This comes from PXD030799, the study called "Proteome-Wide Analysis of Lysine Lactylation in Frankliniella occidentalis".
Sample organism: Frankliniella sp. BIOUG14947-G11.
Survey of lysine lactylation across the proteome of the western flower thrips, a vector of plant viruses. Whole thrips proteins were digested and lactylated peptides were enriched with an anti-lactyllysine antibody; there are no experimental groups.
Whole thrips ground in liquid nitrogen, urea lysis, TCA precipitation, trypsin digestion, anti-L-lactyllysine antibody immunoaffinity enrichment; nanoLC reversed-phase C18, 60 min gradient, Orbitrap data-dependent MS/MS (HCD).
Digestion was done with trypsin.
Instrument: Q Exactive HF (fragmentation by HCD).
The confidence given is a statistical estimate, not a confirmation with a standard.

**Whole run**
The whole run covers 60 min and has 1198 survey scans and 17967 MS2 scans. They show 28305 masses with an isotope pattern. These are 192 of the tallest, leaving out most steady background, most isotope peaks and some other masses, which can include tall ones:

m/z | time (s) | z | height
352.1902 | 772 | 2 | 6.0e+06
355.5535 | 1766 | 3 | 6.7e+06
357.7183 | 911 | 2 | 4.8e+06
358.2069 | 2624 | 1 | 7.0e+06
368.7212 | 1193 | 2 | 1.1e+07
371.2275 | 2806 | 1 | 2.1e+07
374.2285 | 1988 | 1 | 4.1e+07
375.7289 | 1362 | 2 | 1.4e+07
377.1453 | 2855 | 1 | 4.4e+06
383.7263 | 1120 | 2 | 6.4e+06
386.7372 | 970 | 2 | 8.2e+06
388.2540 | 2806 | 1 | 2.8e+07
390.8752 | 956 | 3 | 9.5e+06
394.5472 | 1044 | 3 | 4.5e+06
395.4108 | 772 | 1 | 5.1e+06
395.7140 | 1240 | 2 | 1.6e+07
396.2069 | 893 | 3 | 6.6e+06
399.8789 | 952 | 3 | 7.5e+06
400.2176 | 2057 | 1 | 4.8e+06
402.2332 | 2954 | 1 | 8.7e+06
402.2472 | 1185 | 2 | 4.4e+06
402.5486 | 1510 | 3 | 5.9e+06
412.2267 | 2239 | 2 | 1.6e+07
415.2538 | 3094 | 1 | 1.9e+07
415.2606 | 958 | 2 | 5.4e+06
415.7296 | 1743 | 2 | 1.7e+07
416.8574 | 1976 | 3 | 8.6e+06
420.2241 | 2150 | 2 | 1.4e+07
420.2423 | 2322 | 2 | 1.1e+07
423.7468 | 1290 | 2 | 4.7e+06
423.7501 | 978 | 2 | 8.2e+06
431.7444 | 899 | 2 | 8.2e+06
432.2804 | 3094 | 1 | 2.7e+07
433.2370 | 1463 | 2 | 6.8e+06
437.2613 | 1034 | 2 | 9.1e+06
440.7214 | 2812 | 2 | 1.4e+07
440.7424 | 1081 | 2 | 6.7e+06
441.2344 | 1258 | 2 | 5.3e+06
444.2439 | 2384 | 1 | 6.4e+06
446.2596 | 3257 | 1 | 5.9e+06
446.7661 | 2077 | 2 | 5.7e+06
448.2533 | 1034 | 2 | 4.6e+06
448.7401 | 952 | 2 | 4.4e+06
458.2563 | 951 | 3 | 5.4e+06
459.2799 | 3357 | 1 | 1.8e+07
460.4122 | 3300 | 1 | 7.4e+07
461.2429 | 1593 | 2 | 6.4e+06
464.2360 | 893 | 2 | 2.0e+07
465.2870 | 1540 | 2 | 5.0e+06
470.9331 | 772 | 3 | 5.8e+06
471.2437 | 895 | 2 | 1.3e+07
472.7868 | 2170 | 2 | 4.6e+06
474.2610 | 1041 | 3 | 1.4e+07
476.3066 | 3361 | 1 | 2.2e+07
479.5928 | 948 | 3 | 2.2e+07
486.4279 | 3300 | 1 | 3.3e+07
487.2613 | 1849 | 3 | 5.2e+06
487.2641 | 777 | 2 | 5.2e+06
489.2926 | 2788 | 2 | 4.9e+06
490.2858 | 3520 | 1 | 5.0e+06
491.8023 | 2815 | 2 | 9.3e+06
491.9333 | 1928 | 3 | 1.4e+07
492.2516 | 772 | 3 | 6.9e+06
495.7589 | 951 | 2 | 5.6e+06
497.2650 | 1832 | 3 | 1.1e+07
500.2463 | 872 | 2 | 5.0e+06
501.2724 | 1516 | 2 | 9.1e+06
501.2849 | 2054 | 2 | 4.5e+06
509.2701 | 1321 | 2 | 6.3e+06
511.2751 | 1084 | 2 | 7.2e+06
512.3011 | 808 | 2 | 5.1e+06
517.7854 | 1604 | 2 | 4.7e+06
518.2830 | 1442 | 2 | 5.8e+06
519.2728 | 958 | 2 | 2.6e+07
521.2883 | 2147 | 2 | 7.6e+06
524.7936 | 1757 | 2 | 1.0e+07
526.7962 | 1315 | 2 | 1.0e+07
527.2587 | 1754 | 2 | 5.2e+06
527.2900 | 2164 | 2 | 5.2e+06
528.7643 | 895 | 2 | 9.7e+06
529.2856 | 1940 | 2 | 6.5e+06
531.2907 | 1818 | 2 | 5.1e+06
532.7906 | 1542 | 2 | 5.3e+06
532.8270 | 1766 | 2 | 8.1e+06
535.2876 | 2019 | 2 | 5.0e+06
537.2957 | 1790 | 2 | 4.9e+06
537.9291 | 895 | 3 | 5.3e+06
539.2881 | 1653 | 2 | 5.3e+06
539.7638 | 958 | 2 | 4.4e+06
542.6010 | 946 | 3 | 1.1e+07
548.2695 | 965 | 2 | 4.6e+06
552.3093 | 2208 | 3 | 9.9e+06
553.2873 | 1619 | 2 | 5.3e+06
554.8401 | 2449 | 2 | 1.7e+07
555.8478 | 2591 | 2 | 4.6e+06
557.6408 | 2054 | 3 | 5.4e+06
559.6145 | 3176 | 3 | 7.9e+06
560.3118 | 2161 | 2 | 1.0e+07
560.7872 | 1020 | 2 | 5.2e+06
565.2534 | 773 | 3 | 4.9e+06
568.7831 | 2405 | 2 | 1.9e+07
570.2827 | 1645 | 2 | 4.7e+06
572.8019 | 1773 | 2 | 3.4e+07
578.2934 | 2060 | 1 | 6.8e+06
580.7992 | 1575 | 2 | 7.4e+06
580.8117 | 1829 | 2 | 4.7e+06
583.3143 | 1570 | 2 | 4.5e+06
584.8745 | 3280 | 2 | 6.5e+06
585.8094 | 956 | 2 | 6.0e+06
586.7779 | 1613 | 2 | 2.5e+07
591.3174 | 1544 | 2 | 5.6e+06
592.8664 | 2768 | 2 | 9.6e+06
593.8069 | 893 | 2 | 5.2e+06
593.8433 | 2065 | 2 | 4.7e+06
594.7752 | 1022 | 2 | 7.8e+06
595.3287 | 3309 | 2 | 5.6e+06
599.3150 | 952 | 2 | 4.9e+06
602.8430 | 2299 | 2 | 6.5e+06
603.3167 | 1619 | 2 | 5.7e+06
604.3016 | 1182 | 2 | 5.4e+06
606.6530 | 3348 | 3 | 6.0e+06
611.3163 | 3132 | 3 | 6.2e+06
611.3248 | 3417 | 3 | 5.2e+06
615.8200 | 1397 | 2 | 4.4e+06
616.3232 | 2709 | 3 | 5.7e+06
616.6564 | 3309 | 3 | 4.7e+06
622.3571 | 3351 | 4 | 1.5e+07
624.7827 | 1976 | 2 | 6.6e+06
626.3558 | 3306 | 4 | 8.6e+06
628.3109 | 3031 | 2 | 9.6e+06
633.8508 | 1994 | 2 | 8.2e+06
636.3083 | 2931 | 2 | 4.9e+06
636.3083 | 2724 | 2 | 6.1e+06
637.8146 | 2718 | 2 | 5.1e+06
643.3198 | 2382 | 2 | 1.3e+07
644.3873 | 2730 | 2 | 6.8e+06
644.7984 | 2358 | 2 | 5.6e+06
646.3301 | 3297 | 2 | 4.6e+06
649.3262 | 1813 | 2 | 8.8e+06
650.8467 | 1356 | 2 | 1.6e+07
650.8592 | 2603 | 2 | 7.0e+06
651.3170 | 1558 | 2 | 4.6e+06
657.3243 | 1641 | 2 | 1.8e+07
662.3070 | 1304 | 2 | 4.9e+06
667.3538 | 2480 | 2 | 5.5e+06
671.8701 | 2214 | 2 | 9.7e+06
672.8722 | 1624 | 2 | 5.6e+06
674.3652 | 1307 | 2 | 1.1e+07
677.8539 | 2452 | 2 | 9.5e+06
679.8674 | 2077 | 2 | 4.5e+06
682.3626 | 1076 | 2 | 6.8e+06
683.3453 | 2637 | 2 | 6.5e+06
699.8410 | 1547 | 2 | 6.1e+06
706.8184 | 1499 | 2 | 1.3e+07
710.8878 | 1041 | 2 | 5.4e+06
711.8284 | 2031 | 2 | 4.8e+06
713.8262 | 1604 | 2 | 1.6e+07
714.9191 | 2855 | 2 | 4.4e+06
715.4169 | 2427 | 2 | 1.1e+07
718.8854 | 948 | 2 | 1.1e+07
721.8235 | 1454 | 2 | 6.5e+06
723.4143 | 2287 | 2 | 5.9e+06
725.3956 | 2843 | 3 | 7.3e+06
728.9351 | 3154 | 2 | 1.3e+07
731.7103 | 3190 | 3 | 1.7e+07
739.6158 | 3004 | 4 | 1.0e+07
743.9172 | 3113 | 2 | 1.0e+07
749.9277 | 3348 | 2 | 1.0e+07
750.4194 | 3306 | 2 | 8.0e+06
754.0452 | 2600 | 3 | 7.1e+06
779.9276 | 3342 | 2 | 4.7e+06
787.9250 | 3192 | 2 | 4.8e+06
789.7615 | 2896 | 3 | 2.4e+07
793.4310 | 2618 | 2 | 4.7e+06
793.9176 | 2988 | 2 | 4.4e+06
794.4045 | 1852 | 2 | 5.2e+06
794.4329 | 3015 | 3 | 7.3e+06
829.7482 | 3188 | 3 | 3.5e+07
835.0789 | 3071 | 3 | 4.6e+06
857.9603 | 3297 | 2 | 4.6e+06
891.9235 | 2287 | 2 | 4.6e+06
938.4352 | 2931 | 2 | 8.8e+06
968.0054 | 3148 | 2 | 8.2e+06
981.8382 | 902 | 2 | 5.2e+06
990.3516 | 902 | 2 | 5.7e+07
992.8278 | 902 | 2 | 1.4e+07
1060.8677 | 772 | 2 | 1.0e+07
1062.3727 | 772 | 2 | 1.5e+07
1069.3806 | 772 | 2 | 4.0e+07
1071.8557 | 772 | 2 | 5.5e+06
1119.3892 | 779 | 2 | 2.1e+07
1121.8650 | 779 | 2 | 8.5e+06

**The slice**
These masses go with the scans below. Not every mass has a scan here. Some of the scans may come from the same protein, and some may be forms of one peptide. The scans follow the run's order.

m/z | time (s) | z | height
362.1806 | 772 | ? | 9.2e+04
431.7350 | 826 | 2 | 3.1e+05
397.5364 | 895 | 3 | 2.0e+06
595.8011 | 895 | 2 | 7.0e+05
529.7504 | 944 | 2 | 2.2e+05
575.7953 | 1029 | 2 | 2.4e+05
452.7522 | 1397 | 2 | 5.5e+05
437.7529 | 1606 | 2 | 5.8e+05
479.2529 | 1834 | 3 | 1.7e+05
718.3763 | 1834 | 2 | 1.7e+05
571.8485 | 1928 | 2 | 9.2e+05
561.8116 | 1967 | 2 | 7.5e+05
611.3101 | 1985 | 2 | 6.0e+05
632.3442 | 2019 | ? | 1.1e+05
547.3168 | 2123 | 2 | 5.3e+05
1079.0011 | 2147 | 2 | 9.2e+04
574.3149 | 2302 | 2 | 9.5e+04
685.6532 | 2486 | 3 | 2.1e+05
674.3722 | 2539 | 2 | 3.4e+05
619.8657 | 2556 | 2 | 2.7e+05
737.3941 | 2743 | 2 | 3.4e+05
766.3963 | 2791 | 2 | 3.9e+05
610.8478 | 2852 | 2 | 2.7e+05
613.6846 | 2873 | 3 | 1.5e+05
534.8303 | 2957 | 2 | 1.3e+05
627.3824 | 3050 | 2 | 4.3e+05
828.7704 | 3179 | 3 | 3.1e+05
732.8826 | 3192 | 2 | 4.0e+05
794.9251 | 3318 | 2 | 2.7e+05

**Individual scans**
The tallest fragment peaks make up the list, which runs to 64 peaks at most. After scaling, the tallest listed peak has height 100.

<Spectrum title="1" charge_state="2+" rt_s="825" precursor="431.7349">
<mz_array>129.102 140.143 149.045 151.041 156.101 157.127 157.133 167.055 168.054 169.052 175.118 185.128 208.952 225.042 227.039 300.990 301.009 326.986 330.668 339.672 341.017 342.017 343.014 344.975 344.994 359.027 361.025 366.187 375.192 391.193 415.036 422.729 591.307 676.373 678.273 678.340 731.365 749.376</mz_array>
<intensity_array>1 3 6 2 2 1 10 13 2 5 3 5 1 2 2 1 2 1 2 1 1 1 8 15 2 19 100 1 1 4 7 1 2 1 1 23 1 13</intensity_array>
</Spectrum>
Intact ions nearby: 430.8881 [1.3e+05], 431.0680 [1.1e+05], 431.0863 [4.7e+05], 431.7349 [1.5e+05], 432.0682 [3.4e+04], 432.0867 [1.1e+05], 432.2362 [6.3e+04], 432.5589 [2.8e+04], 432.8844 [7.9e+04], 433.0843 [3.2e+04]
First choice: LASK(+72.02)TDR (90%)
Protein: Apolipophorins (LOC113210405, A0A9C6UD72, Frankliniella occidentalis)
Labelled peaks: [(175.12, "y1 +R"), (391.19, "y3 +TD"), (591.31, "y4 +K(+72.02)"), (678.34, "y5 +S"), (339.67, "y5 2+"), (749.38, "y6 +A"), (375.19, "y6 2+"), (185.13, "b2 +LA"), (330.67, "y5-H2O 2+"), (731.37, "y6-H2O"), (366.19, "y6-H2O 2+"), (157.13, "a2"), (422.73, "precursor-H2O 2+")]

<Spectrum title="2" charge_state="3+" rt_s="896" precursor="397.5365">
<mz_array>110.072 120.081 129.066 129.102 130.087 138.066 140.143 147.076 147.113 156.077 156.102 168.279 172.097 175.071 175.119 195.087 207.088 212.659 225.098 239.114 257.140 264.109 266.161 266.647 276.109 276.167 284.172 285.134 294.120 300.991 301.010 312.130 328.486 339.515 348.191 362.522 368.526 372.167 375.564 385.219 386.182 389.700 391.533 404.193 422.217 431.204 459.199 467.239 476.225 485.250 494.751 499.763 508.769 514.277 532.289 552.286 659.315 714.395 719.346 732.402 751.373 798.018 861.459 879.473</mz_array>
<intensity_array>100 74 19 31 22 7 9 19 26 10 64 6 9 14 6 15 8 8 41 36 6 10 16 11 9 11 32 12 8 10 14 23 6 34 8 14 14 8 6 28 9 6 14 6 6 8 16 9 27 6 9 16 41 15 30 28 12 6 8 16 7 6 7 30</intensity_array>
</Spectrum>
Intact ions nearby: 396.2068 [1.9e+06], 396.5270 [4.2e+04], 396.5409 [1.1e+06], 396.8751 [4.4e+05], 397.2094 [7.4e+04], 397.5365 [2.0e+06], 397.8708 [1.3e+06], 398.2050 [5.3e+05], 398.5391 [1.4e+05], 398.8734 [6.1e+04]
First choice: SSHFK(+72.02)FTHK (90%)
Protein: Apolipophorins (LOC113210405, A0A9C6UD72, Frankliniella occidentalis)
Labelled peaks: [(147.11, "y1 +K"), (284.17, "y2 +H"), (385.22, "y3 +T"), (532.29, "y4 +F"), (266.65, "y4 2+"), (732.40, "y5 +K(+72.02)"), (879.47, "y6 +F"), (508.77, "y7 2+ +H"), (339.52, "y7 3+"), (552.29, "y8 2+ +S"), (368.53, "y8 3+"), (175.07, "b2 +SS"), (312.13, "b3 +H"), (459.20, "b4 +F"), (659.32, "b5 +K(+72.02)"), (129.10, "y1-H2O"), (130.09, "y1-NH3"), (266.16, "y2-H2O"), (514.28, "y4-H2O"), (714.40, "y5-H2O"), (861.46, "y6-H2O"), (499.76, "y7-H2O 2+"), (294.12, "b3-H2O"), (147.08, "a2"), (431.20, "a4"), (391.53, "precursor-H2O 3+"), (207.09, "int. SH-H2O"), (225.10, "int. SH"), (239.11, "int. TH"), (257.14, "int. HF-CO"), (285.13, "int. HF"), (348.19, "int. FK(+72.02)"), (372.17, "int. SHF"), (386.18, "int. FTH"), (485.25, "int. HFK(+72.02)"), (110.07, "H immonium"), (120.08, "F immonium")]

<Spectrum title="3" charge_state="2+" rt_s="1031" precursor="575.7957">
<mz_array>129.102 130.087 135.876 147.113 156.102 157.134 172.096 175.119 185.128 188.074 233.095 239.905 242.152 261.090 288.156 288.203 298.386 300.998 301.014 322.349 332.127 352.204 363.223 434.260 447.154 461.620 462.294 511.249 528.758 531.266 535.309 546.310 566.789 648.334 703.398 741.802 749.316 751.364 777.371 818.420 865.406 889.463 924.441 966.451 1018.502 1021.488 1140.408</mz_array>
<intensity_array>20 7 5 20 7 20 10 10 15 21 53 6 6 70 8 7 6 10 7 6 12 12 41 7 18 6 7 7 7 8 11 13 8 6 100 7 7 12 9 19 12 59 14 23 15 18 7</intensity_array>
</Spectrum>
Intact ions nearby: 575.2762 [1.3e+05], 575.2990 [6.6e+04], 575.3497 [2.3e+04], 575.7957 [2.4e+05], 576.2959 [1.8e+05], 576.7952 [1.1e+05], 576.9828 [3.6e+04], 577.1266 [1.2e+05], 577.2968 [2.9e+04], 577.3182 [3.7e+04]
First choice: KPFEGSSELR picked at isotope +1 (90%)
Protein: Apolipophorins (LOC113210405, A0A9C6UD72, Frankliniella occidentalis)
Labelled peaks: [(175.12, "y1 +R"), (288.20, "y2 +L"), (648.33, "y6"), (777.37, "y7 +E"), (924.44, "y8 +F"), (1021.49, "y9 +P"), (511.25, "y9 2+"), (566.79, "precursor-NH3 2+")]

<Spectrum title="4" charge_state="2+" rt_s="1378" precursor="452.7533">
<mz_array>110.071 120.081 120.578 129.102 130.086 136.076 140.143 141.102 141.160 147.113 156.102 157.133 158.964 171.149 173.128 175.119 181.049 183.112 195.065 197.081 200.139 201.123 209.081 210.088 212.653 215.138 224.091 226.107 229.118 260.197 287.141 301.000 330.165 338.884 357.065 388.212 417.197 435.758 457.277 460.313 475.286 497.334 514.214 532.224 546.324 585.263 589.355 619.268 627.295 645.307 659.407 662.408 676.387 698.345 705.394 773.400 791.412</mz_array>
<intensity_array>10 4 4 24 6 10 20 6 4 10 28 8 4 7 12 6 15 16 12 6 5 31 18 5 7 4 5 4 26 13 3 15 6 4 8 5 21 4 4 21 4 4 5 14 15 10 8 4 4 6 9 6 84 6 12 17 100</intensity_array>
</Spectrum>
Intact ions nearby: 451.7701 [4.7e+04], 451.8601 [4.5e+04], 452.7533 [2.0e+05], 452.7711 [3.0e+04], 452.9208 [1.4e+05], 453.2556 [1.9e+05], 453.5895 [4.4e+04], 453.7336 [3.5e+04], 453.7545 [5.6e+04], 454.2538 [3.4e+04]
First choice: IDSEK(+72.02)LK (90%)
Protein: Apolipophorins (LOC113210405, A0A9C6UD72, Frankliniella occidentalis)
Labelled peaks: [(147.11, "y1 +K"), (260.20, "y2 +L"), (460.31, "y3 +K(+72.02)"), (589.36, "y4 +E"), (676.39, "y5 +S"), (791.41, "y6 +D"), (229.12, "b2 +ID"), (645.31, "b5 +SEK(+72.02)"), (129.10, "y1-H2O"), (130.09, "y1-NH3"), (773.40, "y6-H2O"), (627.30, "b5-H2O"), (201.12, "a2"), (330.17, "int. EK(+72.02)"), (417.20, "int. SEK(+72.02)"), (532.22, "int. DSEK(+72.02)")]

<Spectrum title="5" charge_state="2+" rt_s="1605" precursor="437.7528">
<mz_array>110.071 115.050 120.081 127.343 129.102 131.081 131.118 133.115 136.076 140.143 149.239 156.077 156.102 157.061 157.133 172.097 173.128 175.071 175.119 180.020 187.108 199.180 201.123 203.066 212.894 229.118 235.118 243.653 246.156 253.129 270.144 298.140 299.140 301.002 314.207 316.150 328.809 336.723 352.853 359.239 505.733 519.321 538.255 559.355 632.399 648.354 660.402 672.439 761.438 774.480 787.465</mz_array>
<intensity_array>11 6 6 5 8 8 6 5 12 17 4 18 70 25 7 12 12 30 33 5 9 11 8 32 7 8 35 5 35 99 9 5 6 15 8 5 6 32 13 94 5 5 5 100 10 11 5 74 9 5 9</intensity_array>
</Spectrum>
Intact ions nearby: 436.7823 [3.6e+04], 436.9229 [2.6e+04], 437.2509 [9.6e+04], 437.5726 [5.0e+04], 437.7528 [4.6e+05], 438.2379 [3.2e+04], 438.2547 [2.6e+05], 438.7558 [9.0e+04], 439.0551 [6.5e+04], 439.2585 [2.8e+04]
First choice: SDLK(+72.02)IAR (90%)
Protein: Apolipophorins (LOC113210405, A0A9C6UD72, Frankliniella occidentalis)
Labelled peaks: [(175.12, "y1 +R"), (246.16, "y2 +A"), (359.24, "y3 +I"), (559.36, "y4 +K(+72.02)"), (672.44, "y5 +L"), (336.72, "y5 2+"), (787.47, "y6 +D"), (203.07, "b2 +SD"), (316.15, "b3 +L"), (298.14, "b3-H2O"), (175.07, "a2"), (201.12, "int. DL-CO"), (229.12, "int. DL"), (314.21, "int. LK(+72.02)")]

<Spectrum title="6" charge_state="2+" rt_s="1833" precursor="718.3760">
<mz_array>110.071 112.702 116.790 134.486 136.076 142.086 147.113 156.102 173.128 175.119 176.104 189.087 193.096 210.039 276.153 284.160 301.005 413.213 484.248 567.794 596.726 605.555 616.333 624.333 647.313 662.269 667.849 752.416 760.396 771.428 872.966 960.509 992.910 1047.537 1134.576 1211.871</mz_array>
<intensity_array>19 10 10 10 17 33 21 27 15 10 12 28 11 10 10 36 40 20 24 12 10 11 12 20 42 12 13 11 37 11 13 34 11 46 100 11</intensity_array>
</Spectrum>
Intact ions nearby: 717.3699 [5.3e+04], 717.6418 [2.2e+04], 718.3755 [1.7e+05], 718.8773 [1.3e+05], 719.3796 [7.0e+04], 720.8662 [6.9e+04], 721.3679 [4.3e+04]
First choice: TSLSSK(+72.02)LYAHEK (90%)
Protein: Apolipophorins (LOC113210405, A0A9C6UD72, Frankliniella occidentalis)
Labelled peaks: [(147.11, "y1 +K"), (276.15, "y2 +E"), (413.21, "y3 +H"), (484.25, "y4 +A"), (647.31, "y5 +Y"), (760.40, "y6 +L"), (960.51, "y7 +K(+72.02)"), (1047.54, "y8 +S"), (1134.58, "y9 +S"), (567.79, "y9 2+"), (624.33, "y10 2+ +L"), (667.85, "y11 2+ +S"), (189.09, "b2 +TS"), (284.16, "b3-H2O"), (771.43, "b7-H2O"), (110.07, "H immonium"), (136.08, "Y immonium")]

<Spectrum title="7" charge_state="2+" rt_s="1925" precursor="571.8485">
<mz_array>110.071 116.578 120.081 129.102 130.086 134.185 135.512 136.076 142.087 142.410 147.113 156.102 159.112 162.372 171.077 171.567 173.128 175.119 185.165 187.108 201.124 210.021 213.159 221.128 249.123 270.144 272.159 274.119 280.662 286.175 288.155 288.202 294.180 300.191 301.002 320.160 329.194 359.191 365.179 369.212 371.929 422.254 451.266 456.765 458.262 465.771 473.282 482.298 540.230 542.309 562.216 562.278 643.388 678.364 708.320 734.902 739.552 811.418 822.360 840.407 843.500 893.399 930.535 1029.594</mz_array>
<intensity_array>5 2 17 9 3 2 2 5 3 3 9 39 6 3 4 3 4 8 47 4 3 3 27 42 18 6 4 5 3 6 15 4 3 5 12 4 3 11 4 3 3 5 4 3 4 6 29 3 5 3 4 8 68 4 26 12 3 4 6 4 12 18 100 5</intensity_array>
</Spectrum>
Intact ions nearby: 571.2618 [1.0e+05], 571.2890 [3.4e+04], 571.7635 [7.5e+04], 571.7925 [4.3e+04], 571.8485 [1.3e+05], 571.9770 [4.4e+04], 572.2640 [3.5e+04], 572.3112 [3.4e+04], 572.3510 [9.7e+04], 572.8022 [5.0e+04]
First choice: IVSK(+72.02)AVGQIR (90%)
Protein: Apolipophorins (LOC113210405, A0A9C6UD72, Frankliniella occidentalis)
Labelled peaks: [(175.12, "y1 +R"), (288.20, "y2 +I"), (473.28, "y4 +GQ"), (643.39, "y6 +AV"), (843.50, "y7 +K(+72.02)"), (422.25, "y7 2+"), (930.54, "y8 +S"), (465.77, "y8 2+"), (1029.59, "y9 +V"), (213.16, "b2 +IV"), (300.19, "b3 +S"), (286.18, "b5 2+ +K(+72.02)A"), (456.77, "y8-H2O 2+"), (482.30, "b4-H2O"), (185.17, "a2"), (159.11, "int. VS-CO"), (187.11, "int. VS"), (270.14, "int. SK(+72.02)-H2O"), (272.16, "int. K(+72.02)A"), (288.16, "int. SK(+72.02)"), (359.19, "int. SK(+72.02)A"), (458.26, "int. VSK(+72.02)A")]

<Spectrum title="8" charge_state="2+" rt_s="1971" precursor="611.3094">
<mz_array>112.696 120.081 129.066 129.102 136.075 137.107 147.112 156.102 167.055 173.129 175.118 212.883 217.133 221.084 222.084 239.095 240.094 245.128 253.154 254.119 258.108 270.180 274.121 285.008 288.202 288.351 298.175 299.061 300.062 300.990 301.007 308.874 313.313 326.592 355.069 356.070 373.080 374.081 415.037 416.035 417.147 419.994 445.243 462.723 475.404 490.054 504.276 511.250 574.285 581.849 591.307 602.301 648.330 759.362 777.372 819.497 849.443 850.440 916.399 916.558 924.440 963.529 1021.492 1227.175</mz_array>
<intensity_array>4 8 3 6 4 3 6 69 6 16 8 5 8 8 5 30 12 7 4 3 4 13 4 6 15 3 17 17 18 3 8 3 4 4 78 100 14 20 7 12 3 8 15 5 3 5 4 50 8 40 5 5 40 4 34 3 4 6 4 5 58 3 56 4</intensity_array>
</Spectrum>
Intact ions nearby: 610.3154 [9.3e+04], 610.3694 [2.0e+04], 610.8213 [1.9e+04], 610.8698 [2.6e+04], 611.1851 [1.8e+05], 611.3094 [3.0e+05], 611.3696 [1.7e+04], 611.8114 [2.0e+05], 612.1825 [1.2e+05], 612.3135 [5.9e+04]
First choice: K(+72.02)PFEGSSELR (90%)
Protein: Apolipophorins (LOC113210405, A0A9C6UD72, Frankliniella occidentalis)
Labelled peaks: [(175.12, "y1 +R"), (288.20, "y2 +L"), (504.28, "y4 +SE"), (591.31, "y5 +S"), (648.33, "y6 +G"), (777.37, "y7 +E"), (924.44, "y8 +F"), (462.72, "y8 2+"), (1021.49, "y9 +P"), (511.25, "y9 2+"), (298.18, "b2 +K(+72.02)P"), (445.24, "b3 +F"), (574.29, "b4 +E"), (759.36, "y7-H2O"), (916.40, "b8-H2O"), (173.13, "a1"), (270.18, "a2"), (602.30, "precursor-H2O 2+"), (120.08, "F immonium")]

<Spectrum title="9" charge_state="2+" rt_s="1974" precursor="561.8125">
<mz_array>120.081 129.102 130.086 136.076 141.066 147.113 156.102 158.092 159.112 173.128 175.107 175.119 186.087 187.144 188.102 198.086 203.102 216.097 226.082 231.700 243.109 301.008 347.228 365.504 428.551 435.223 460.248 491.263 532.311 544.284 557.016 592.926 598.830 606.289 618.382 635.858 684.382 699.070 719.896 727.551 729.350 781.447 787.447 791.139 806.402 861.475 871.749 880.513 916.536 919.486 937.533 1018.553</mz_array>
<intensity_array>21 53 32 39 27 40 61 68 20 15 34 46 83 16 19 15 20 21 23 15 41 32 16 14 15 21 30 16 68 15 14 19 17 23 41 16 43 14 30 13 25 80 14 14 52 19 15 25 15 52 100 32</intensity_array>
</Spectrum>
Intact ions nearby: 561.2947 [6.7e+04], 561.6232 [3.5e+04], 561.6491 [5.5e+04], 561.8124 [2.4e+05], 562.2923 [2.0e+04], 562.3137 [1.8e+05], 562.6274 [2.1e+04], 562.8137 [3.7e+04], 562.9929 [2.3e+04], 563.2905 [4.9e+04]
First choice: NAGVYAK(+72.02)LSK (90%)
Protein: Apolipophorins (LOC113210405, A0A9C6UD72, Frankliniella occidentalis)
Labelled peaks: [(147.11, "y1 +K"), (347.23, "y3 +LS"), (618.38, "y5 +AK(+72.02)"), (781.45, "y6 +Y"), (880.51, "y7 +V"), (937.53, "y8 +G"), (186.09, "b2 +NA"), (243.11, "b3 +G"), (129.10, "y1-H2O"), (130.09, "y1-NH3"), (226.08, "b3-NH3"), (158.09, "a2"), (435.22, "int. YAK(+72.02)"), (136.08, "Y immonium")]

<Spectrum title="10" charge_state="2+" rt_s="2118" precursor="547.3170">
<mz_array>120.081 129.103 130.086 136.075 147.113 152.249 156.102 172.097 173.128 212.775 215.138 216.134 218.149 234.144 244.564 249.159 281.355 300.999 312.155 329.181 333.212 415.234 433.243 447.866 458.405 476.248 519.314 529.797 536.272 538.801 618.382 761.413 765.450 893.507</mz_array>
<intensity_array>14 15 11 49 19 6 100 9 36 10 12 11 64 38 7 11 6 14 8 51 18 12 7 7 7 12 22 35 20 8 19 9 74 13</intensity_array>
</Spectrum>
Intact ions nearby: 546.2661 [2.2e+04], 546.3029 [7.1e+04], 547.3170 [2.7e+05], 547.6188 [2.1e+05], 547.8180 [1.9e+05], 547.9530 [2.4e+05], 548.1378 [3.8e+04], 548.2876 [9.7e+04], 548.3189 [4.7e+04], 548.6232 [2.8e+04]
First choice: K(+72.02)QFVSVVSK (90%)
Protein: Apolipophorins (LOC113210405, A0A9C6UD72, Frankliniella occidentalis)
Labelled peaks: [(147.11, "y1 +K"), (234.14, "y2 +S"), (333.21, "y3 +V"), (519.31, "y5 +SV"), (618.38, "y6 +V"), (765.45, "y7 +F"), (893.51, "y8 +Q"), (329.18, "b2 +K(+72.02)Q"), (476.25, "b3 +F"), (761.41, "b6 +VSV"), (129.10, "y1-H2O"), (130.09, "y1-NH3"), (216.13, "y2-H2O"), (312.16, "b2-NH3"), (173.13, "a1"), (538.80, "precursor-NH3 2+"), (433.24, "int. FVSV"), (120.08, "F immonium")]

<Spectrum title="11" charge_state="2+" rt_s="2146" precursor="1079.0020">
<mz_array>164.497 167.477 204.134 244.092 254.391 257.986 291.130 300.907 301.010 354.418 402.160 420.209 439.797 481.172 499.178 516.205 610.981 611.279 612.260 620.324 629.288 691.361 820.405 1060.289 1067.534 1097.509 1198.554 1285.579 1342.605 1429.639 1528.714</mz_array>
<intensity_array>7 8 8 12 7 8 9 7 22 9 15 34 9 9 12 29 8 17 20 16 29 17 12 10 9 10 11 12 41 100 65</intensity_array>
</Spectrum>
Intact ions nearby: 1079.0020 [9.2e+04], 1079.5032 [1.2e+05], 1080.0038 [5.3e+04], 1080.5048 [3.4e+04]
First choice: SADQNIVSGSTNYEAK(+72.02)SEGK (90%)
Protein: Apolipophorins (LOC113210405, A0A9C6UD72, Frankliniella occidentalis)
Labelled peaks: [(204.13, "y2 +GK"), (420.21, "y4 +SE"), (620.32, "y5 +K(+72.02)"), (691.36, "y6 +A"), (820.41, "y7 +E"), (1097.51, "y9 +NY"), (1198.55, "y10 +T"), (1285.58, "y11 +S"), (1342.61, "y12 +G"), (1429.64, "y13 +S"), (1528.71, "y14 +V"), (402.16, "b4"), (516.21, "b5 +N"), (629.29, "b6 +I"), (499.18, "b5-NH3"), (611.28, "b6-H2O"), (612.26, "b6-NH3"), (244.09, "int. DQ")]

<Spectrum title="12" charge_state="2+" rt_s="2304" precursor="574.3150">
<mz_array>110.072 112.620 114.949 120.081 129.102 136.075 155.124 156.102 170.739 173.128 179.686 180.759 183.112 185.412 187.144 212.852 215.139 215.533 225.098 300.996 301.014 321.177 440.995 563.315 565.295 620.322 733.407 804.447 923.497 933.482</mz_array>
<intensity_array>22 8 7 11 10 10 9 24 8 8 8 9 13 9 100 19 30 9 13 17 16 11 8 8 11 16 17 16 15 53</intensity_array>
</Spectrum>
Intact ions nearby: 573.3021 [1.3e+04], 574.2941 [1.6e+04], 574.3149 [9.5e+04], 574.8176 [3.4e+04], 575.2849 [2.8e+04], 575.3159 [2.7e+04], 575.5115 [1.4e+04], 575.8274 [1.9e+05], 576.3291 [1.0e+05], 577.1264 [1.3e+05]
First choice: TIEALAEVSSK (99%)
Protein: Apolipophorins (LOC113210405, A0A9C6UD72, Frankliniella occidentalis)
Labelled peaks: [(321.18, "y3 +SSK"), (620.32, "y6 +AEV"), (733.41, "y7 +L"), (804.45, "y8 +A"), (933.48, "y9 +E"), (215.14, "b2 +TI"), (129.10, "y1-H2O"), (187.14, "a2")]

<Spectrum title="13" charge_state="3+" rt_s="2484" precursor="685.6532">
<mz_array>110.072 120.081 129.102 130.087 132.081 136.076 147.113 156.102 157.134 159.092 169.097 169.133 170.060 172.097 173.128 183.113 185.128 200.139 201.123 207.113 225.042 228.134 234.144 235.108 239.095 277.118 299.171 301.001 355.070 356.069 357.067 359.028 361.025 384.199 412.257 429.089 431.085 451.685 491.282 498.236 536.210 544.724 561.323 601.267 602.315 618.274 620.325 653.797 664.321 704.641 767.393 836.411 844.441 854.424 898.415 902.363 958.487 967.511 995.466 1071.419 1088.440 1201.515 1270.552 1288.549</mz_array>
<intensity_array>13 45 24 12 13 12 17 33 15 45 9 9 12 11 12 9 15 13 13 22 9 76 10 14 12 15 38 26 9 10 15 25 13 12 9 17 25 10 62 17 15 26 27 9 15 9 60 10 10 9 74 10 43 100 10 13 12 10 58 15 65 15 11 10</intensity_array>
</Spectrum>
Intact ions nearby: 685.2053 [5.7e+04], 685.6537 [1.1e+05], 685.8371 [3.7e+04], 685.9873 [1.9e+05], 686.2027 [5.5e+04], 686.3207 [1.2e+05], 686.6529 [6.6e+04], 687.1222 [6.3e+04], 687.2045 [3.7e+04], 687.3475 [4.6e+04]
First choice: WPSHYTSGGDLSFEGK(+72.02)SK (40%)
Protein: Apolipophorins (LOC113210405, A0A9C6UD72, Frankliniella occidentalis), if the peptide is right
Labelled peaks: [(147.11, "y1 +K"), (234.14, "y2 +S"), (491.28, "y4 +GK(+72.02)"), (620.33, "y5 +E"), (767.39, "y6 +F"), (384.20, "y6 2+"), (854.42, "y7 +S"), (967.51, "y8 +L"), (1088.44, "b10"), (544.72, "b10 2+"), (1201.52, "b11 +L"), (601.27, "b11 2+"), (1288.55, "b12 +S"), (129.10, "y1-H2O"), (130.09, "y1-NH3"), (602.32, "y5-H2O"), (836.41, "y7-H2O"), (1270.55, "b12-H2O"), (173.13, "int. LS-CO"), (183.11, "int. LS-H2O"), (201.12, "int. LS"), (207.11, "int. SF-CO"), (235.11, "int. SF"), (277.12, "int. FE"), (110.07, "H immonium"), (120.08, "F immonium"), (136.08, "Y immonium"), (159.09, "W immonium")]

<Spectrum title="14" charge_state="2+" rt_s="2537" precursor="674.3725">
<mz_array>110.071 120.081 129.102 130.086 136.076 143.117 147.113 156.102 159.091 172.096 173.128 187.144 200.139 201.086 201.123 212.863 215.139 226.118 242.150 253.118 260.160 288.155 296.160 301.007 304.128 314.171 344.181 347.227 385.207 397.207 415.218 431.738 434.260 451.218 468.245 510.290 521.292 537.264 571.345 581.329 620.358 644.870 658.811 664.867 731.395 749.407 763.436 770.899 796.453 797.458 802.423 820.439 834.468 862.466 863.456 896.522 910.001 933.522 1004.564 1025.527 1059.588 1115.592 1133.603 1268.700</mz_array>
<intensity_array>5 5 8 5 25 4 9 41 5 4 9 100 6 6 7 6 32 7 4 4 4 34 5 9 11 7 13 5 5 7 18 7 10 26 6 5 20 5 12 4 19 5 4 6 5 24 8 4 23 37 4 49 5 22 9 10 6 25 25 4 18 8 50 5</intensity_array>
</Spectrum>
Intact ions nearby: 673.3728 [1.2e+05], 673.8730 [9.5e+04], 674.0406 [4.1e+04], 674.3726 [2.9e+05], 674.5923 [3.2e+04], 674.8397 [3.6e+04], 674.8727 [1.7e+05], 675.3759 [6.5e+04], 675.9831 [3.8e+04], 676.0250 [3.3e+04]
Against scan 12, the neutral mass is about 200.11 Da heavier. The peaks in common include scan 12's b2. Shifted by that mass: that scan's y3 to 521.29 (y4 here), y6 to 820.44 (y7 here), y7 to 933.52 (y8 here), y8 to 1004.56 (y9 here), y9 to 1133.60 (y10 here).
First choice: TIEALAEVSSK(+72.02)K (90%)
Protein: Apolipophorins (LOC113210405, A0A9C6UD72, Frankliniella occidentalis)
Labelled peaks: [(147.11, "y1 +K"), (347.23, "y2 +K(+72.02)"), (434.26, "y3 +S"), (521.29, "y4 +S"), (620.36, "y5 +V"), (749.41, "y6 +E"), (820.44, "y7 +A"), (933.52, "y8 +L"), (1004.56, "y9 +A"), (1133.60, "y10 +E"), (215.14, "b2 +TI"), (344.18, "b3 +E"), (415.22, "b4 +A"), (129.10, "y1-H2O"), (130.09, "y1-NH3"), (731.40, "y6-H2O"), (802.42, "y7-H2O"), (1115.59, "y10-H2O"), (397.21, "b4-H2O"), (510.29, "b5-H2O"), (581.33, "b6-H2O"), (187.14, "a2"), (201.09, "int. EA"), (260.16, "int. SK(+72.02)-CO"), (288.16, "int. SK(+72.02)"), (296.16, "int. IEA-H2O"), (314.17, "int. IEA"), (385.21, "int. EALA")]

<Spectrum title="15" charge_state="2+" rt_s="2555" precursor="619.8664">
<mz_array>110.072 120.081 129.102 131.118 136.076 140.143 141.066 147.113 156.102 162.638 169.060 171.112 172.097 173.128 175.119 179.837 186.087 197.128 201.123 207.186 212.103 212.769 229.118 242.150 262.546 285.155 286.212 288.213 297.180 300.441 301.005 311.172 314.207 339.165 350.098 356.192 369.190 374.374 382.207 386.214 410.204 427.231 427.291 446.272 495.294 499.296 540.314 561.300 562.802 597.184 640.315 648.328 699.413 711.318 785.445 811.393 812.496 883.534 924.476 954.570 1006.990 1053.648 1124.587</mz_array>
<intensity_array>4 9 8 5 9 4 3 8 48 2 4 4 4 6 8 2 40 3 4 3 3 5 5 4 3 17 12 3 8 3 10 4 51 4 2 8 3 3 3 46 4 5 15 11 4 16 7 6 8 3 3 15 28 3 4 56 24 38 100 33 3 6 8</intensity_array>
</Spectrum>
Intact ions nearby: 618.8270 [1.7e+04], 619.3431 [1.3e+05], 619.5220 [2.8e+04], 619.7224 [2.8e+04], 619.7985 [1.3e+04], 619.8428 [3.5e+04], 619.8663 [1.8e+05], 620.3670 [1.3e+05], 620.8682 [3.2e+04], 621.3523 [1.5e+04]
First choice: ANVAALK(+72.02)IPGGR (90%)
Protein: Apolipophorins (LOC113210405, A0A9C6UD72, Frankliniella occidentalis)
Labelled peaks: [(175.12, "y1 +R"), (386.21, "y4 +PGG"), (499.30, "y5 +I"), (699.41, "y6 +K(+72.02)"), (812.50, "y7 +L"), (883.53, "y8 +A"), (954.57, "y9 +A"), (1053.65, "y10 +V"), (186.09, "b2 +AN"), (285.16, "b3 +V"), (356.19, "b4 +A"), (427.23, "b5 +A"), (540.31, "b6 +L"), (369.19, "y4-NH3"), (169.06, "b2-NH3"), (339.17, "b4-NH3"), (410.20, "b5-NH3"), (495.29, "b10-H2O 2+"), (212.10, "int. PGG"), (242.15, "int. VAA"), (427.29, "int. LK(+72.02)I")]

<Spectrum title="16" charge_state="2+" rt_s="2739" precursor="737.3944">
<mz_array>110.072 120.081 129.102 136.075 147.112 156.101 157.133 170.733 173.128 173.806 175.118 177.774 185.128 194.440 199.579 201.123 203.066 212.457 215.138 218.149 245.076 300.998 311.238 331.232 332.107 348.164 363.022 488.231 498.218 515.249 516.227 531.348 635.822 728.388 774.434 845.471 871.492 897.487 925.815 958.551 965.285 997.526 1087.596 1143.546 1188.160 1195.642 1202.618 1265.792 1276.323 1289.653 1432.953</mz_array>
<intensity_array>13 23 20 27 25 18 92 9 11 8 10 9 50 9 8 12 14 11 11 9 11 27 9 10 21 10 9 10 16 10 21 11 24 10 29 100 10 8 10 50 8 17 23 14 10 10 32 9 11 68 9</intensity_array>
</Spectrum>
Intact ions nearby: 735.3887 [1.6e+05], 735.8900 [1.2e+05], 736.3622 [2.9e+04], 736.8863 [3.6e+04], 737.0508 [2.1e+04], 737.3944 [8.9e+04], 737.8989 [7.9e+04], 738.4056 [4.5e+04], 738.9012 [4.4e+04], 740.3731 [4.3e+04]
First choice: ALSDELANEK(+72.02)LAK (90%)
Protein: Apolipophorins (LOC113210405, A0A9C6UD72, Frankliniella occidentalis)
Labelled peaks: [(147.11, "y1 +K"), (218.15, "y2 +A"), (331.23, "y3 +L"), (531.35, "y4 +K(+72.02)"), (774.43, "y6 +NE"), (845.47, "y7 +A"), (958.55, "y8 +L"), (1087.60, "y9 +E"), (1202.62, "y10 +D"), (1289.65, "y11 +S"), (185.13, "b2 +AL"), (516.23, "b5 +SDE"), (1143.55, "b10"), (129.10, "y1-H2O"), (201.12, "y2-NH3"), (498.22, "b5-H2O"), (157.13, "a2"), (488.23, "a5"), (728.39, "precursor-H2O 2+"), (203.07, "int. SD"), (245.08, "int. DE"), (332.11, "int. SDE")]

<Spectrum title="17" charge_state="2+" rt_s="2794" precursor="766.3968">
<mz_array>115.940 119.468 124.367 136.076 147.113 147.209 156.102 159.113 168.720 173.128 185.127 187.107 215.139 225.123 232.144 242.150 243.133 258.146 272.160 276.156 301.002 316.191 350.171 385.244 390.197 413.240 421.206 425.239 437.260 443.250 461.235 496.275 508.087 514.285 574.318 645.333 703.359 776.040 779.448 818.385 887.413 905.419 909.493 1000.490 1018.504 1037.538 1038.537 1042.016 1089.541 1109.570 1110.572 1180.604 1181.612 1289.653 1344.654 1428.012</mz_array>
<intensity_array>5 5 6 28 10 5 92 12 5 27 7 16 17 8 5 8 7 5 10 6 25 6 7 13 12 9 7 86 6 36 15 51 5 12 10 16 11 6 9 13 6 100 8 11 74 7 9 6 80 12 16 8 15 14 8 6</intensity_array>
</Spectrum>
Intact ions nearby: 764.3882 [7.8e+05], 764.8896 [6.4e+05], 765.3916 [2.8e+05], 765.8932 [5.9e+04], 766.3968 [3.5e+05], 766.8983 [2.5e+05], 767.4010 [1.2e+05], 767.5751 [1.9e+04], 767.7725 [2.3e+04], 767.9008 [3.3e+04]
First choice: ELK(+72.02)ALSDELANEK (90%)
Protein: Apolipophorins (LOC113210405, A0A9C6UD72, Frankliniella occidentalis)
Labelled peaks: [(147.11, "y1 +K"), (276.16, "y2 +E"), (390.20, "y3 +N"), (461.24, "y4 +A"), (574.32, "y5 +L"), (703.36, "y6 +E"), (818.39, "y7 +D"), (905.42, "y8 +S"), (1018.50, "y9 +L"), (1089.54, "y10 +A"), (1289.65, "y11 +K(+72.02)"), (645.33, "y11 2+"), (243.13, "b2 +EL"), (443.25, "b3 +K(+72.02)"), (514.29, "b4 +A"), (258.15, "y2-H2O"), (887.41, "y8-H2O"), (1000.49, "y9-H2O"), (225.12, "b2-H2O"), (425.24, "b3-H2O"), (496.28, "b4-H2O"), (215.14, "a2"), (185.13, "int. AL"), (272.16, "int. K(+72.02)A"), (385.24, "int. LK(+72.02)A")]

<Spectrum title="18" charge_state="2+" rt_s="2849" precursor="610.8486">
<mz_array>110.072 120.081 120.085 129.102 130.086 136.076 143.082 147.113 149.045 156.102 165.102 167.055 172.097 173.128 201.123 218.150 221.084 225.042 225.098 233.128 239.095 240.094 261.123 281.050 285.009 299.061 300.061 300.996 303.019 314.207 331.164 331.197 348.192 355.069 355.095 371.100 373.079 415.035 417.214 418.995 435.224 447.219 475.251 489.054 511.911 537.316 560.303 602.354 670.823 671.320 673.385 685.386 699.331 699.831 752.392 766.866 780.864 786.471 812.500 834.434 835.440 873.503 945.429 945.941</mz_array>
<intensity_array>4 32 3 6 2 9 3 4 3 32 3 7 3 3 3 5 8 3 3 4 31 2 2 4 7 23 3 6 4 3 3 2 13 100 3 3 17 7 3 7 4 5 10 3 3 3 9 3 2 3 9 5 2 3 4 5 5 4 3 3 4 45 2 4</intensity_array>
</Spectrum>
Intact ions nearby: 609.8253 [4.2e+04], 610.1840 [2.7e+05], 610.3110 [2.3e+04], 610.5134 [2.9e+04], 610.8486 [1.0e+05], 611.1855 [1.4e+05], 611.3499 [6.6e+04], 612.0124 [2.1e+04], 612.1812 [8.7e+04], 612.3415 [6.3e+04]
First choice: FK(+72.02)SILLNDAK (90%)
Protein: Apolipophorins (LOC113210405, A0A9C6UD72, Frankliniella occidentalis)
Labelled peaks: [(147.11, "y1 +K"), (218.15, "y2 +A"), (447.22, "y4 +ND"), (560.30, "y5 +L"), (673.39, "y6 +L"), (786.47, "y7 +I"), (873.50, "y8 +S"), (537.32, "y9 2+ +K(+72.02)"), (348.19, "b2 +FK(+72.02)"), (435.22, "b3 +S"), (331.20, "b5 2+ +IL"), (129.10, "y1-H2O"), (130.09, "y1-NH3"), (201.12, "y2-NH3"), (331.16, "b2-NH3"), (417.21, "b3-H2O"), (314.21, "int. SIL"), (120.08, "F immonium")]

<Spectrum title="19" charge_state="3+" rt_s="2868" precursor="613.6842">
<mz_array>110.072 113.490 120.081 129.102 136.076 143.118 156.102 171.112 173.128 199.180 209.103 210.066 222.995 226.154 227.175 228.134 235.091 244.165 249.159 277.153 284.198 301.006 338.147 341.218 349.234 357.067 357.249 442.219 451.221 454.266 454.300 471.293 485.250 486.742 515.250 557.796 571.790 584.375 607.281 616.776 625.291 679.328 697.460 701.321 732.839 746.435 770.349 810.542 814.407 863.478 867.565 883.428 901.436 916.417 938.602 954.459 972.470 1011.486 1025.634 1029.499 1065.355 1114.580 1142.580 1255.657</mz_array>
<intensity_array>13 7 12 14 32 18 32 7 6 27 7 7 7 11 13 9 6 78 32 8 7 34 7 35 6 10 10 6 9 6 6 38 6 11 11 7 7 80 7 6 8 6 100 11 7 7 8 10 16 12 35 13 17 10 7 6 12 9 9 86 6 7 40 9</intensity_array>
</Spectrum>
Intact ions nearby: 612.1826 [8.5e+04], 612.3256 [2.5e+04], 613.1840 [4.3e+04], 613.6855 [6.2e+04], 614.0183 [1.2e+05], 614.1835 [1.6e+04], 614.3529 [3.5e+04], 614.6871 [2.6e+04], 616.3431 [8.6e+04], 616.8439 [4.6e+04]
First choice: LYAHEK(+72.02)SAGIIINLPK (90%)
Protein: Apolipophorins (LOC113210405, A0A9C6UD72, Frankliniella occidentalis)
Labelled peaks: [(244.17, "y2 +PK"), (357.25, "y3 +L"), (471.29, "y4 +N"), (584.38, "y5 +I"), (697.46, "y6 +I"), (349.23, "y6 2+"), (810.54, "y7 +I"), (867.57, "y8 +G"), (938.60, "y9 +A"), (1025.63, "y10 +S"), (746.44, "y13 2+ +HEK(+72.02)"), (863.48, "y15 2+ +YA"), (277.15, "b2 +LY"), (485.25, "b4 +AH"), (814.41, "b6 +EK(+72.02)"), (901.44, "b7 +S"), (451.22, "b7 2+"), (972.47, "b8 +A"), (486.74, "b8 2+"), (1029.50, "b9 +G"), (515.25, "b9 2+"), (1142.58, "b10 +I"), (571.79, "b10 2+"), (1255.66, "b11 +I"), (129.10, "y1-H2O"), (226.15, "y2-H2O"), (454.27, "y4-NH3"), (883.43, "b7-H2O"), (442.22, "b7-H2O 2+"), (954.46, "b8-H2O"), (1011.49, "b9-H2O"), (249.16, "a2"), (1114.58, "a10"), (143.12, "int. GI-CO"), (171.11, "int. GI"), (199.18, "int. II-CO"), (209.10, "int. AH"), (227.18, "int. II"), (228.13, "int. IN"), (284.20, "int. GII"), (338.15, "int. AHE"), (341.22, "int. IIN"), (454.30, "int. IIIN"), (110.07, "H immonium"), (136.08, "Y immonium")]

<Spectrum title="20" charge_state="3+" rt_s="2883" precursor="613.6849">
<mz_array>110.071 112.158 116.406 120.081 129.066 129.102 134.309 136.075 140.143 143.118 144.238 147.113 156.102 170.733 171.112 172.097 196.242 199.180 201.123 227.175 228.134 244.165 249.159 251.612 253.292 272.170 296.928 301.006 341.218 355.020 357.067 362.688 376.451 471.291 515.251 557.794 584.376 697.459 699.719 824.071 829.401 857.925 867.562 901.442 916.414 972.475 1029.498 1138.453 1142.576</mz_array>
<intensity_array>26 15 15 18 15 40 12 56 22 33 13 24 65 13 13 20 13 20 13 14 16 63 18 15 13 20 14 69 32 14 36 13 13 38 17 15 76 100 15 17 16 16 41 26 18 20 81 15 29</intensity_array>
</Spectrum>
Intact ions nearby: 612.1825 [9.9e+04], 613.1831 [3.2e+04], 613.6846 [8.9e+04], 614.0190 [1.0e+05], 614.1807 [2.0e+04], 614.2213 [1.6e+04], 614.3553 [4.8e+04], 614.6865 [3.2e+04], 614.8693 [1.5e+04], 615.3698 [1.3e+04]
Same precursor as scan 19 and at about the same time. The peaks in common include that scan's b9, b9 2+, b10, y2, y4, y5, y6 and y8.
First choice: LYAHEK(+72.02)SAGIIINLPK (90%)
Protein: Apolipophorins (LOC113210405, A0A9C6UD72, Frankliniella occidentalis)
Labelled peaks: [(147.11, "y1 +K"), (244.17, "y2 +P"), (471.29, "y4 +NL"), (584.38, "y5 +I"), (697.46, "y6 +I"), (867.56, "y8 +GI"), (901.44, "b7"), (972.48, "b8 +A"), (1029.50, "b9 +G"), (515.25, "b9 2+"), (1142.58, "b10 +I"), (129.10, "y1-H2O"), (249.16, "a2"), (129.07, "int. AG"), (143.12, "int. GI-CO"), (171.11, "int. GI"), (199.18, "int. II-CO"), (227.18, "int. II"), (228.13, "int. IN"), (341.22, "int. IIN"), (110.07, "H immonium"), (136.08, "Y immonium")]

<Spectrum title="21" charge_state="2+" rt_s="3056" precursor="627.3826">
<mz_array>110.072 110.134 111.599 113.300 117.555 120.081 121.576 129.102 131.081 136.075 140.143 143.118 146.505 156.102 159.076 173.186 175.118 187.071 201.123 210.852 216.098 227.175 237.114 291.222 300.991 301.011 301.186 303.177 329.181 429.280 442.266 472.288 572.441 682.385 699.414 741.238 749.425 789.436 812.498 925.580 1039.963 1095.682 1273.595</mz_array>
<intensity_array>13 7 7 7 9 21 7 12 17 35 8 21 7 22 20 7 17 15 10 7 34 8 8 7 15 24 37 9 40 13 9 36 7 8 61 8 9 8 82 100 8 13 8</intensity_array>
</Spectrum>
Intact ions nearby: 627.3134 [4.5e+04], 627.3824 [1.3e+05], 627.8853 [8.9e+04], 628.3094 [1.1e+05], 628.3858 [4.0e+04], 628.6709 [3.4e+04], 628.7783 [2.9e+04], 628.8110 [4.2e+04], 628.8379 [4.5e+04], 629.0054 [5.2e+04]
First choice: SAGIIINLPK(+72.02)R (90%)
Protein: Apolipophorins (LOC113210405, A0A9C6UD72, Frankliniella occidentalis)
Labelled peaks: [(175.12, "y1 +R"), (472.29, "y3 +PK(+72.02)"), (699.41, "y5 +NL"), (812.50, "y6 +I"), (925.58, "y7 +I"), (1095.68, "y9 +GI"), (159.08, "b2 +SA"), (216.10, "b3 +G"), (329.18, "b4 +I"), (442.27, "b5 +I"), (682.39, "y5-NH3"), (131.08, "a2"), (301.19, "a4"), (227.18, "int. II")]

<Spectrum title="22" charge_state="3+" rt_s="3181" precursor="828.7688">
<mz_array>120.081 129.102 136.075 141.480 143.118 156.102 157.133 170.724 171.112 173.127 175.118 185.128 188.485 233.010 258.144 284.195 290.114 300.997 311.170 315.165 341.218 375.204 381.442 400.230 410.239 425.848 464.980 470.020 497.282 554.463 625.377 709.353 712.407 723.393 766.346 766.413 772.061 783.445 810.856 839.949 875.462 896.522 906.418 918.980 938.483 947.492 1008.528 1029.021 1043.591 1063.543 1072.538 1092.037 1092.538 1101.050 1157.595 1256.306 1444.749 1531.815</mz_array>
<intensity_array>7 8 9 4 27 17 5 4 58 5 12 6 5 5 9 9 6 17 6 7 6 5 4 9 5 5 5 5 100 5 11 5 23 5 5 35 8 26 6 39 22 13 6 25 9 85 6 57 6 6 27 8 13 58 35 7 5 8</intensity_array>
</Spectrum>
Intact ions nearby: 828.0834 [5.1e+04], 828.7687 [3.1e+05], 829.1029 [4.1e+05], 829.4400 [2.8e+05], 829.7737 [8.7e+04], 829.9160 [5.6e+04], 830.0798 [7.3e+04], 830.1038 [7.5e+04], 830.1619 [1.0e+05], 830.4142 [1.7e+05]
First choice: VALGSYGSAFSSK(+72.02)NFLASKPPQR (80%)
Protein: Apolipophorins (LOC113210405, A0A9C6UD72, Frankliniella occidentalis), if the peptide is right
Labelled peaks: [(175.12, "y1 +R"), (400.23, "y3 +PQ"), (497.28, "y4 +P"), (625.38, "y5 +K"), (712.41, "y6 +S"), (783.45, "y7 +A"), (896.52, "y8 +L"), (1043.59, "y9 +F"), (1531.82, "y13"), (766.41, "y13 2+"), (839.95, "y14 2+ +F"), (875.46, "y15 2+ +A"), (918.98, "y16 2+ +S"), (947.49, "y17 2+ +G"), (1029.02, "y18 2+ +Y"), (1072.54, "y19 2+ +S"), (1101.05, "y20 2+ +G"), (1157.60, "y21 2+ +L"), (772.06, "y21 3+"), (171.11, "b2 +VA"), (284.20, "b3 +L"), (341.22, "b4 +G"), (938.48, "y17-H2O 2+"), (1063.54, "y19-H2O 2+"), (1092.04, "y20-H2O 2+"), (1092.54, "y20-NH3 2+"), (410.24, "b5-H2O"), (143.12, "a2"), (157.13, "int. AL-CO"), (185.13, "int. AL"), (258.14, "int. LGS"), (315.17, "int. K(+72.02)N"), (375.20, "int. NFL"), (120.08, "F immonium"), (136.08, "Y immonium")]

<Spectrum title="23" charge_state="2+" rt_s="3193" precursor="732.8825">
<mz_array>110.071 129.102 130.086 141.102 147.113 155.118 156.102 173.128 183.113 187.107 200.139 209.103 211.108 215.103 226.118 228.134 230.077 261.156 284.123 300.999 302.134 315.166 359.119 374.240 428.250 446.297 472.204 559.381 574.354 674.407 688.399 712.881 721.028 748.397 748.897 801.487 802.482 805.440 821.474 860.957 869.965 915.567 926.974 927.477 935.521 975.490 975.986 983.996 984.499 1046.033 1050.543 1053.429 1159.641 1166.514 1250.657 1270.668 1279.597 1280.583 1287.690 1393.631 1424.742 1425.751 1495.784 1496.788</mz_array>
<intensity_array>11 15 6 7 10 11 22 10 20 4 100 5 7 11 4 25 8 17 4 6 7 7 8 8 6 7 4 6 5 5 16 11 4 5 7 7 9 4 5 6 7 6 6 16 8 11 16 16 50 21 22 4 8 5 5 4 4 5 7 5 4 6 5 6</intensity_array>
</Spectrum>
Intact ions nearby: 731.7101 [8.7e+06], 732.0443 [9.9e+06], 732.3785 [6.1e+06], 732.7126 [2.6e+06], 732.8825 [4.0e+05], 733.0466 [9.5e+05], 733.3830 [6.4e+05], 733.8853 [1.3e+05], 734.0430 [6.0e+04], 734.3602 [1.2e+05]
First choice: VDSIDNFDIK(+72.02)VK (40%)
Protein: Apolipophorins (LOC113210405, A0A9C6UD72, Frankliniella occidentalis), if the peptide is right
Labelled peaks: [(147.11, "y1 +K"), (446.30, "y3 +K(+72.02)V"), (559.38, "y4 +I"), (674.41, "y5 +D"), (821.47, "y6 +F"), (935.52, "y7 +N"), (1050.54, "y8 +D"), (1250.66, "y10 +SI"), (215.10, "b2 +VD"), (302.13, "b3 +S"), (129.10, "y1-H2O"), (130.09, "y1-NH3"), (284.12, "b3-H2O"), (187.11, "a2")]

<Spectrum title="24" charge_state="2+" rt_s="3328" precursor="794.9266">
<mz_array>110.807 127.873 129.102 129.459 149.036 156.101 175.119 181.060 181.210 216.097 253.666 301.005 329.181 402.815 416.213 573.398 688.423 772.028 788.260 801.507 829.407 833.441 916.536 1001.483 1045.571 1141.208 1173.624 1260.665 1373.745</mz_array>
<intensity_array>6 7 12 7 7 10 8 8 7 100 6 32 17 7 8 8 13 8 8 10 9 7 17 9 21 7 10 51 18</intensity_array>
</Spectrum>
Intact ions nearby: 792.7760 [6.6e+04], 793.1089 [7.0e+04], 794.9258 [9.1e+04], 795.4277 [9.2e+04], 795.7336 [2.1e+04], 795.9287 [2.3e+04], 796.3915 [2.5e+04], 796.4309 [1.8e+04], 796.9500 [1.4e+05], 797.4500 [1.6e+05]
First choice: SQISQEDIDK(+72.02)LLK (90%)
Protein: Apolipophorins (LOC113210405, A0A9C6UD72, Frankliniella occidentalis)
Labelled peaks: [(573.40, "y4"), (688.42, "y5 +D"), (801.51, "y6 +I"), (916.54, "y7 +D"), (1045.57, "y8 +E"), (1173.62, "y9 +Q"), (1260.67, "y10 +S"), (1373.75, "y11 +I"), (216.10, "b2 +SQ"), (329.18, "b3 +I"), (416.21, "b4 +S"), (129.10, "y1-H2O")]

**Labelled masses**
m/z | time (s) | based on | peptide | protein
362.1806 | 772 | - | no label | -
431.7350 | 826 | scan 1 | LASK(+72.02)TDR | Apolipophorins (A0A9C6UD72)
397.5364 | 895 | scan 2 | SSHFK(+72.02)FTHK | Apolipophorins (A0A9C6UD72)
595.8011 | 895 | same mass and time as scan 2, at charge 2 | SSHFK(+72.02)FTHK | Apolipophorins (A0A9C6UD72)
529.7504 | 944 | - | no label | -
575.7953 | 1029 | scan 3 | KPFEGSSELR picked at isotope +1 | Apolipophorins (A0A9C6UD72)
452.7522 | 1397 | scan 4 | IDSEK(+72.02)LK | Apolipophorins (A0A9C6UD72)
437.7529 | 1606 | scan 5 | SDLK(+72.02)IAR | Apolipophorins (A0A9C6UD72)
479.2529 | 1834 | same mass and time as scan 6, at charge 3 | TSLSSK(+72.02)LYAHEK | Apolipophorins (A0A9C6UD72)
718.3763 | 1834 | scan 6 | TSLSSK(+72.02)LYAHEK | Apolipophorins (A0A9C6UD72)
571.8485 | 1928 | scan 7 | IVSK(+72.02)AVGQIR | Apolipophorins (A0A9C6UD72)
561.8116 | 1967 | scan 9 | NAGVYAK(+72.02)LSK | Apolipophorins (A0A9C6UD72)
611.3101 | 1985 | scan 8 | K(+72.02)PFEGSSELR | Apolipophorins (A0A9C6UD72)
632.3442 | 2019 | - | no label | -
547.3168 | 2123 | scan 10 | K(+72.02)QFVSVVSK | Apolipophorins (A0A9C6UD72)
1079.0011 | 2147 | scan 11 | SADQNIVSGSTNYEAK(+72.02)SEGK | Apolipophorins (A0A9C6UD72)
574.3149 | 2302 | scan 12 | TIEALAEVSSK | Apolipophorins (A0A9C6UD72)
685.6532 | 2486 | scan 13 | WPSHYTSGGDLSFEGK(+72.02)SK (only a guess) | Apolipophorins (A0A9C6UD72), if the peptide is right
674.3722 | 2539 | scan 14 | TIEALAEVSSK(+72.02)K | Apolipophorins (A0A9C6UD72)
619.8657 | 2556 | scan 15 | ANVAALK(+72.02)IPGGR | Apolipophorins (A0A9C6UD72)
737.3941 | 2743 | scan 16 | ALSDELANEK(+72.02)LAK | Apolipophorins (A0A9C6UD72)
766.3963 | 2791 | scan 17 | ELK(+72.02)ALSDELANEK | Apolipophorins (A0A9C6UD72)
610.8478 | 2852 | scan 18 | FK(+72.02)SILLNDAK | Apolipophorins (A0A9C6UD72)
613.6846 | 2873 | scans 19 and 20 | LYAHEK(+72.02)SAGIIINLPK | Apolipophorins (A0A9C6UD72)
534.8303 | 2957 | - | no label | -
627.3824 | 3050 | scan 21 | SAGIIINLPK(+72.02)R | Apolipophorins (A0A9C6UD72)
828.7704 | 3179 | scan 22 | VALGSYGSAFSSK(+72.02)NFLASKPPQR (uncertain) | Apolipophorins (A0A9C6UD72), if the peptide is right
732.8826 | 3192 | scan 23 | VDSIDNFDIK(+72.02)VK (only a guess) | Apolipophorins (A0A9C6UD72), if the peptide is right
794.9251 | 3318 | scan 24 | SQISQEDIDK(+72.02)LLK | Apolipophorins (A0A9C6UD72)

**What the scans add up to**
- Scans 1, 2, 3, 4, 5, 6, 7, 8, 9, 10, 11, 12, 14, 15, 16, 17, 18, 19, 20, 21 and 24: 19 peptides of Apolipophorins (LOC113210405, A0A9C6UD72, Frankliniella occidentalis). These scans cover residues 1928-1934, 1976-1982, 2006-2025, 2043-2051, 2165-2199, 2287-2298, 2345-2354, 2373-2379, 2530-2545, 2651-2660, 2765-2777, 2883-2892, 3308-3317 and 3364-3372 of its 3418 residues. Scans 13, 22 and 23 may belong here too.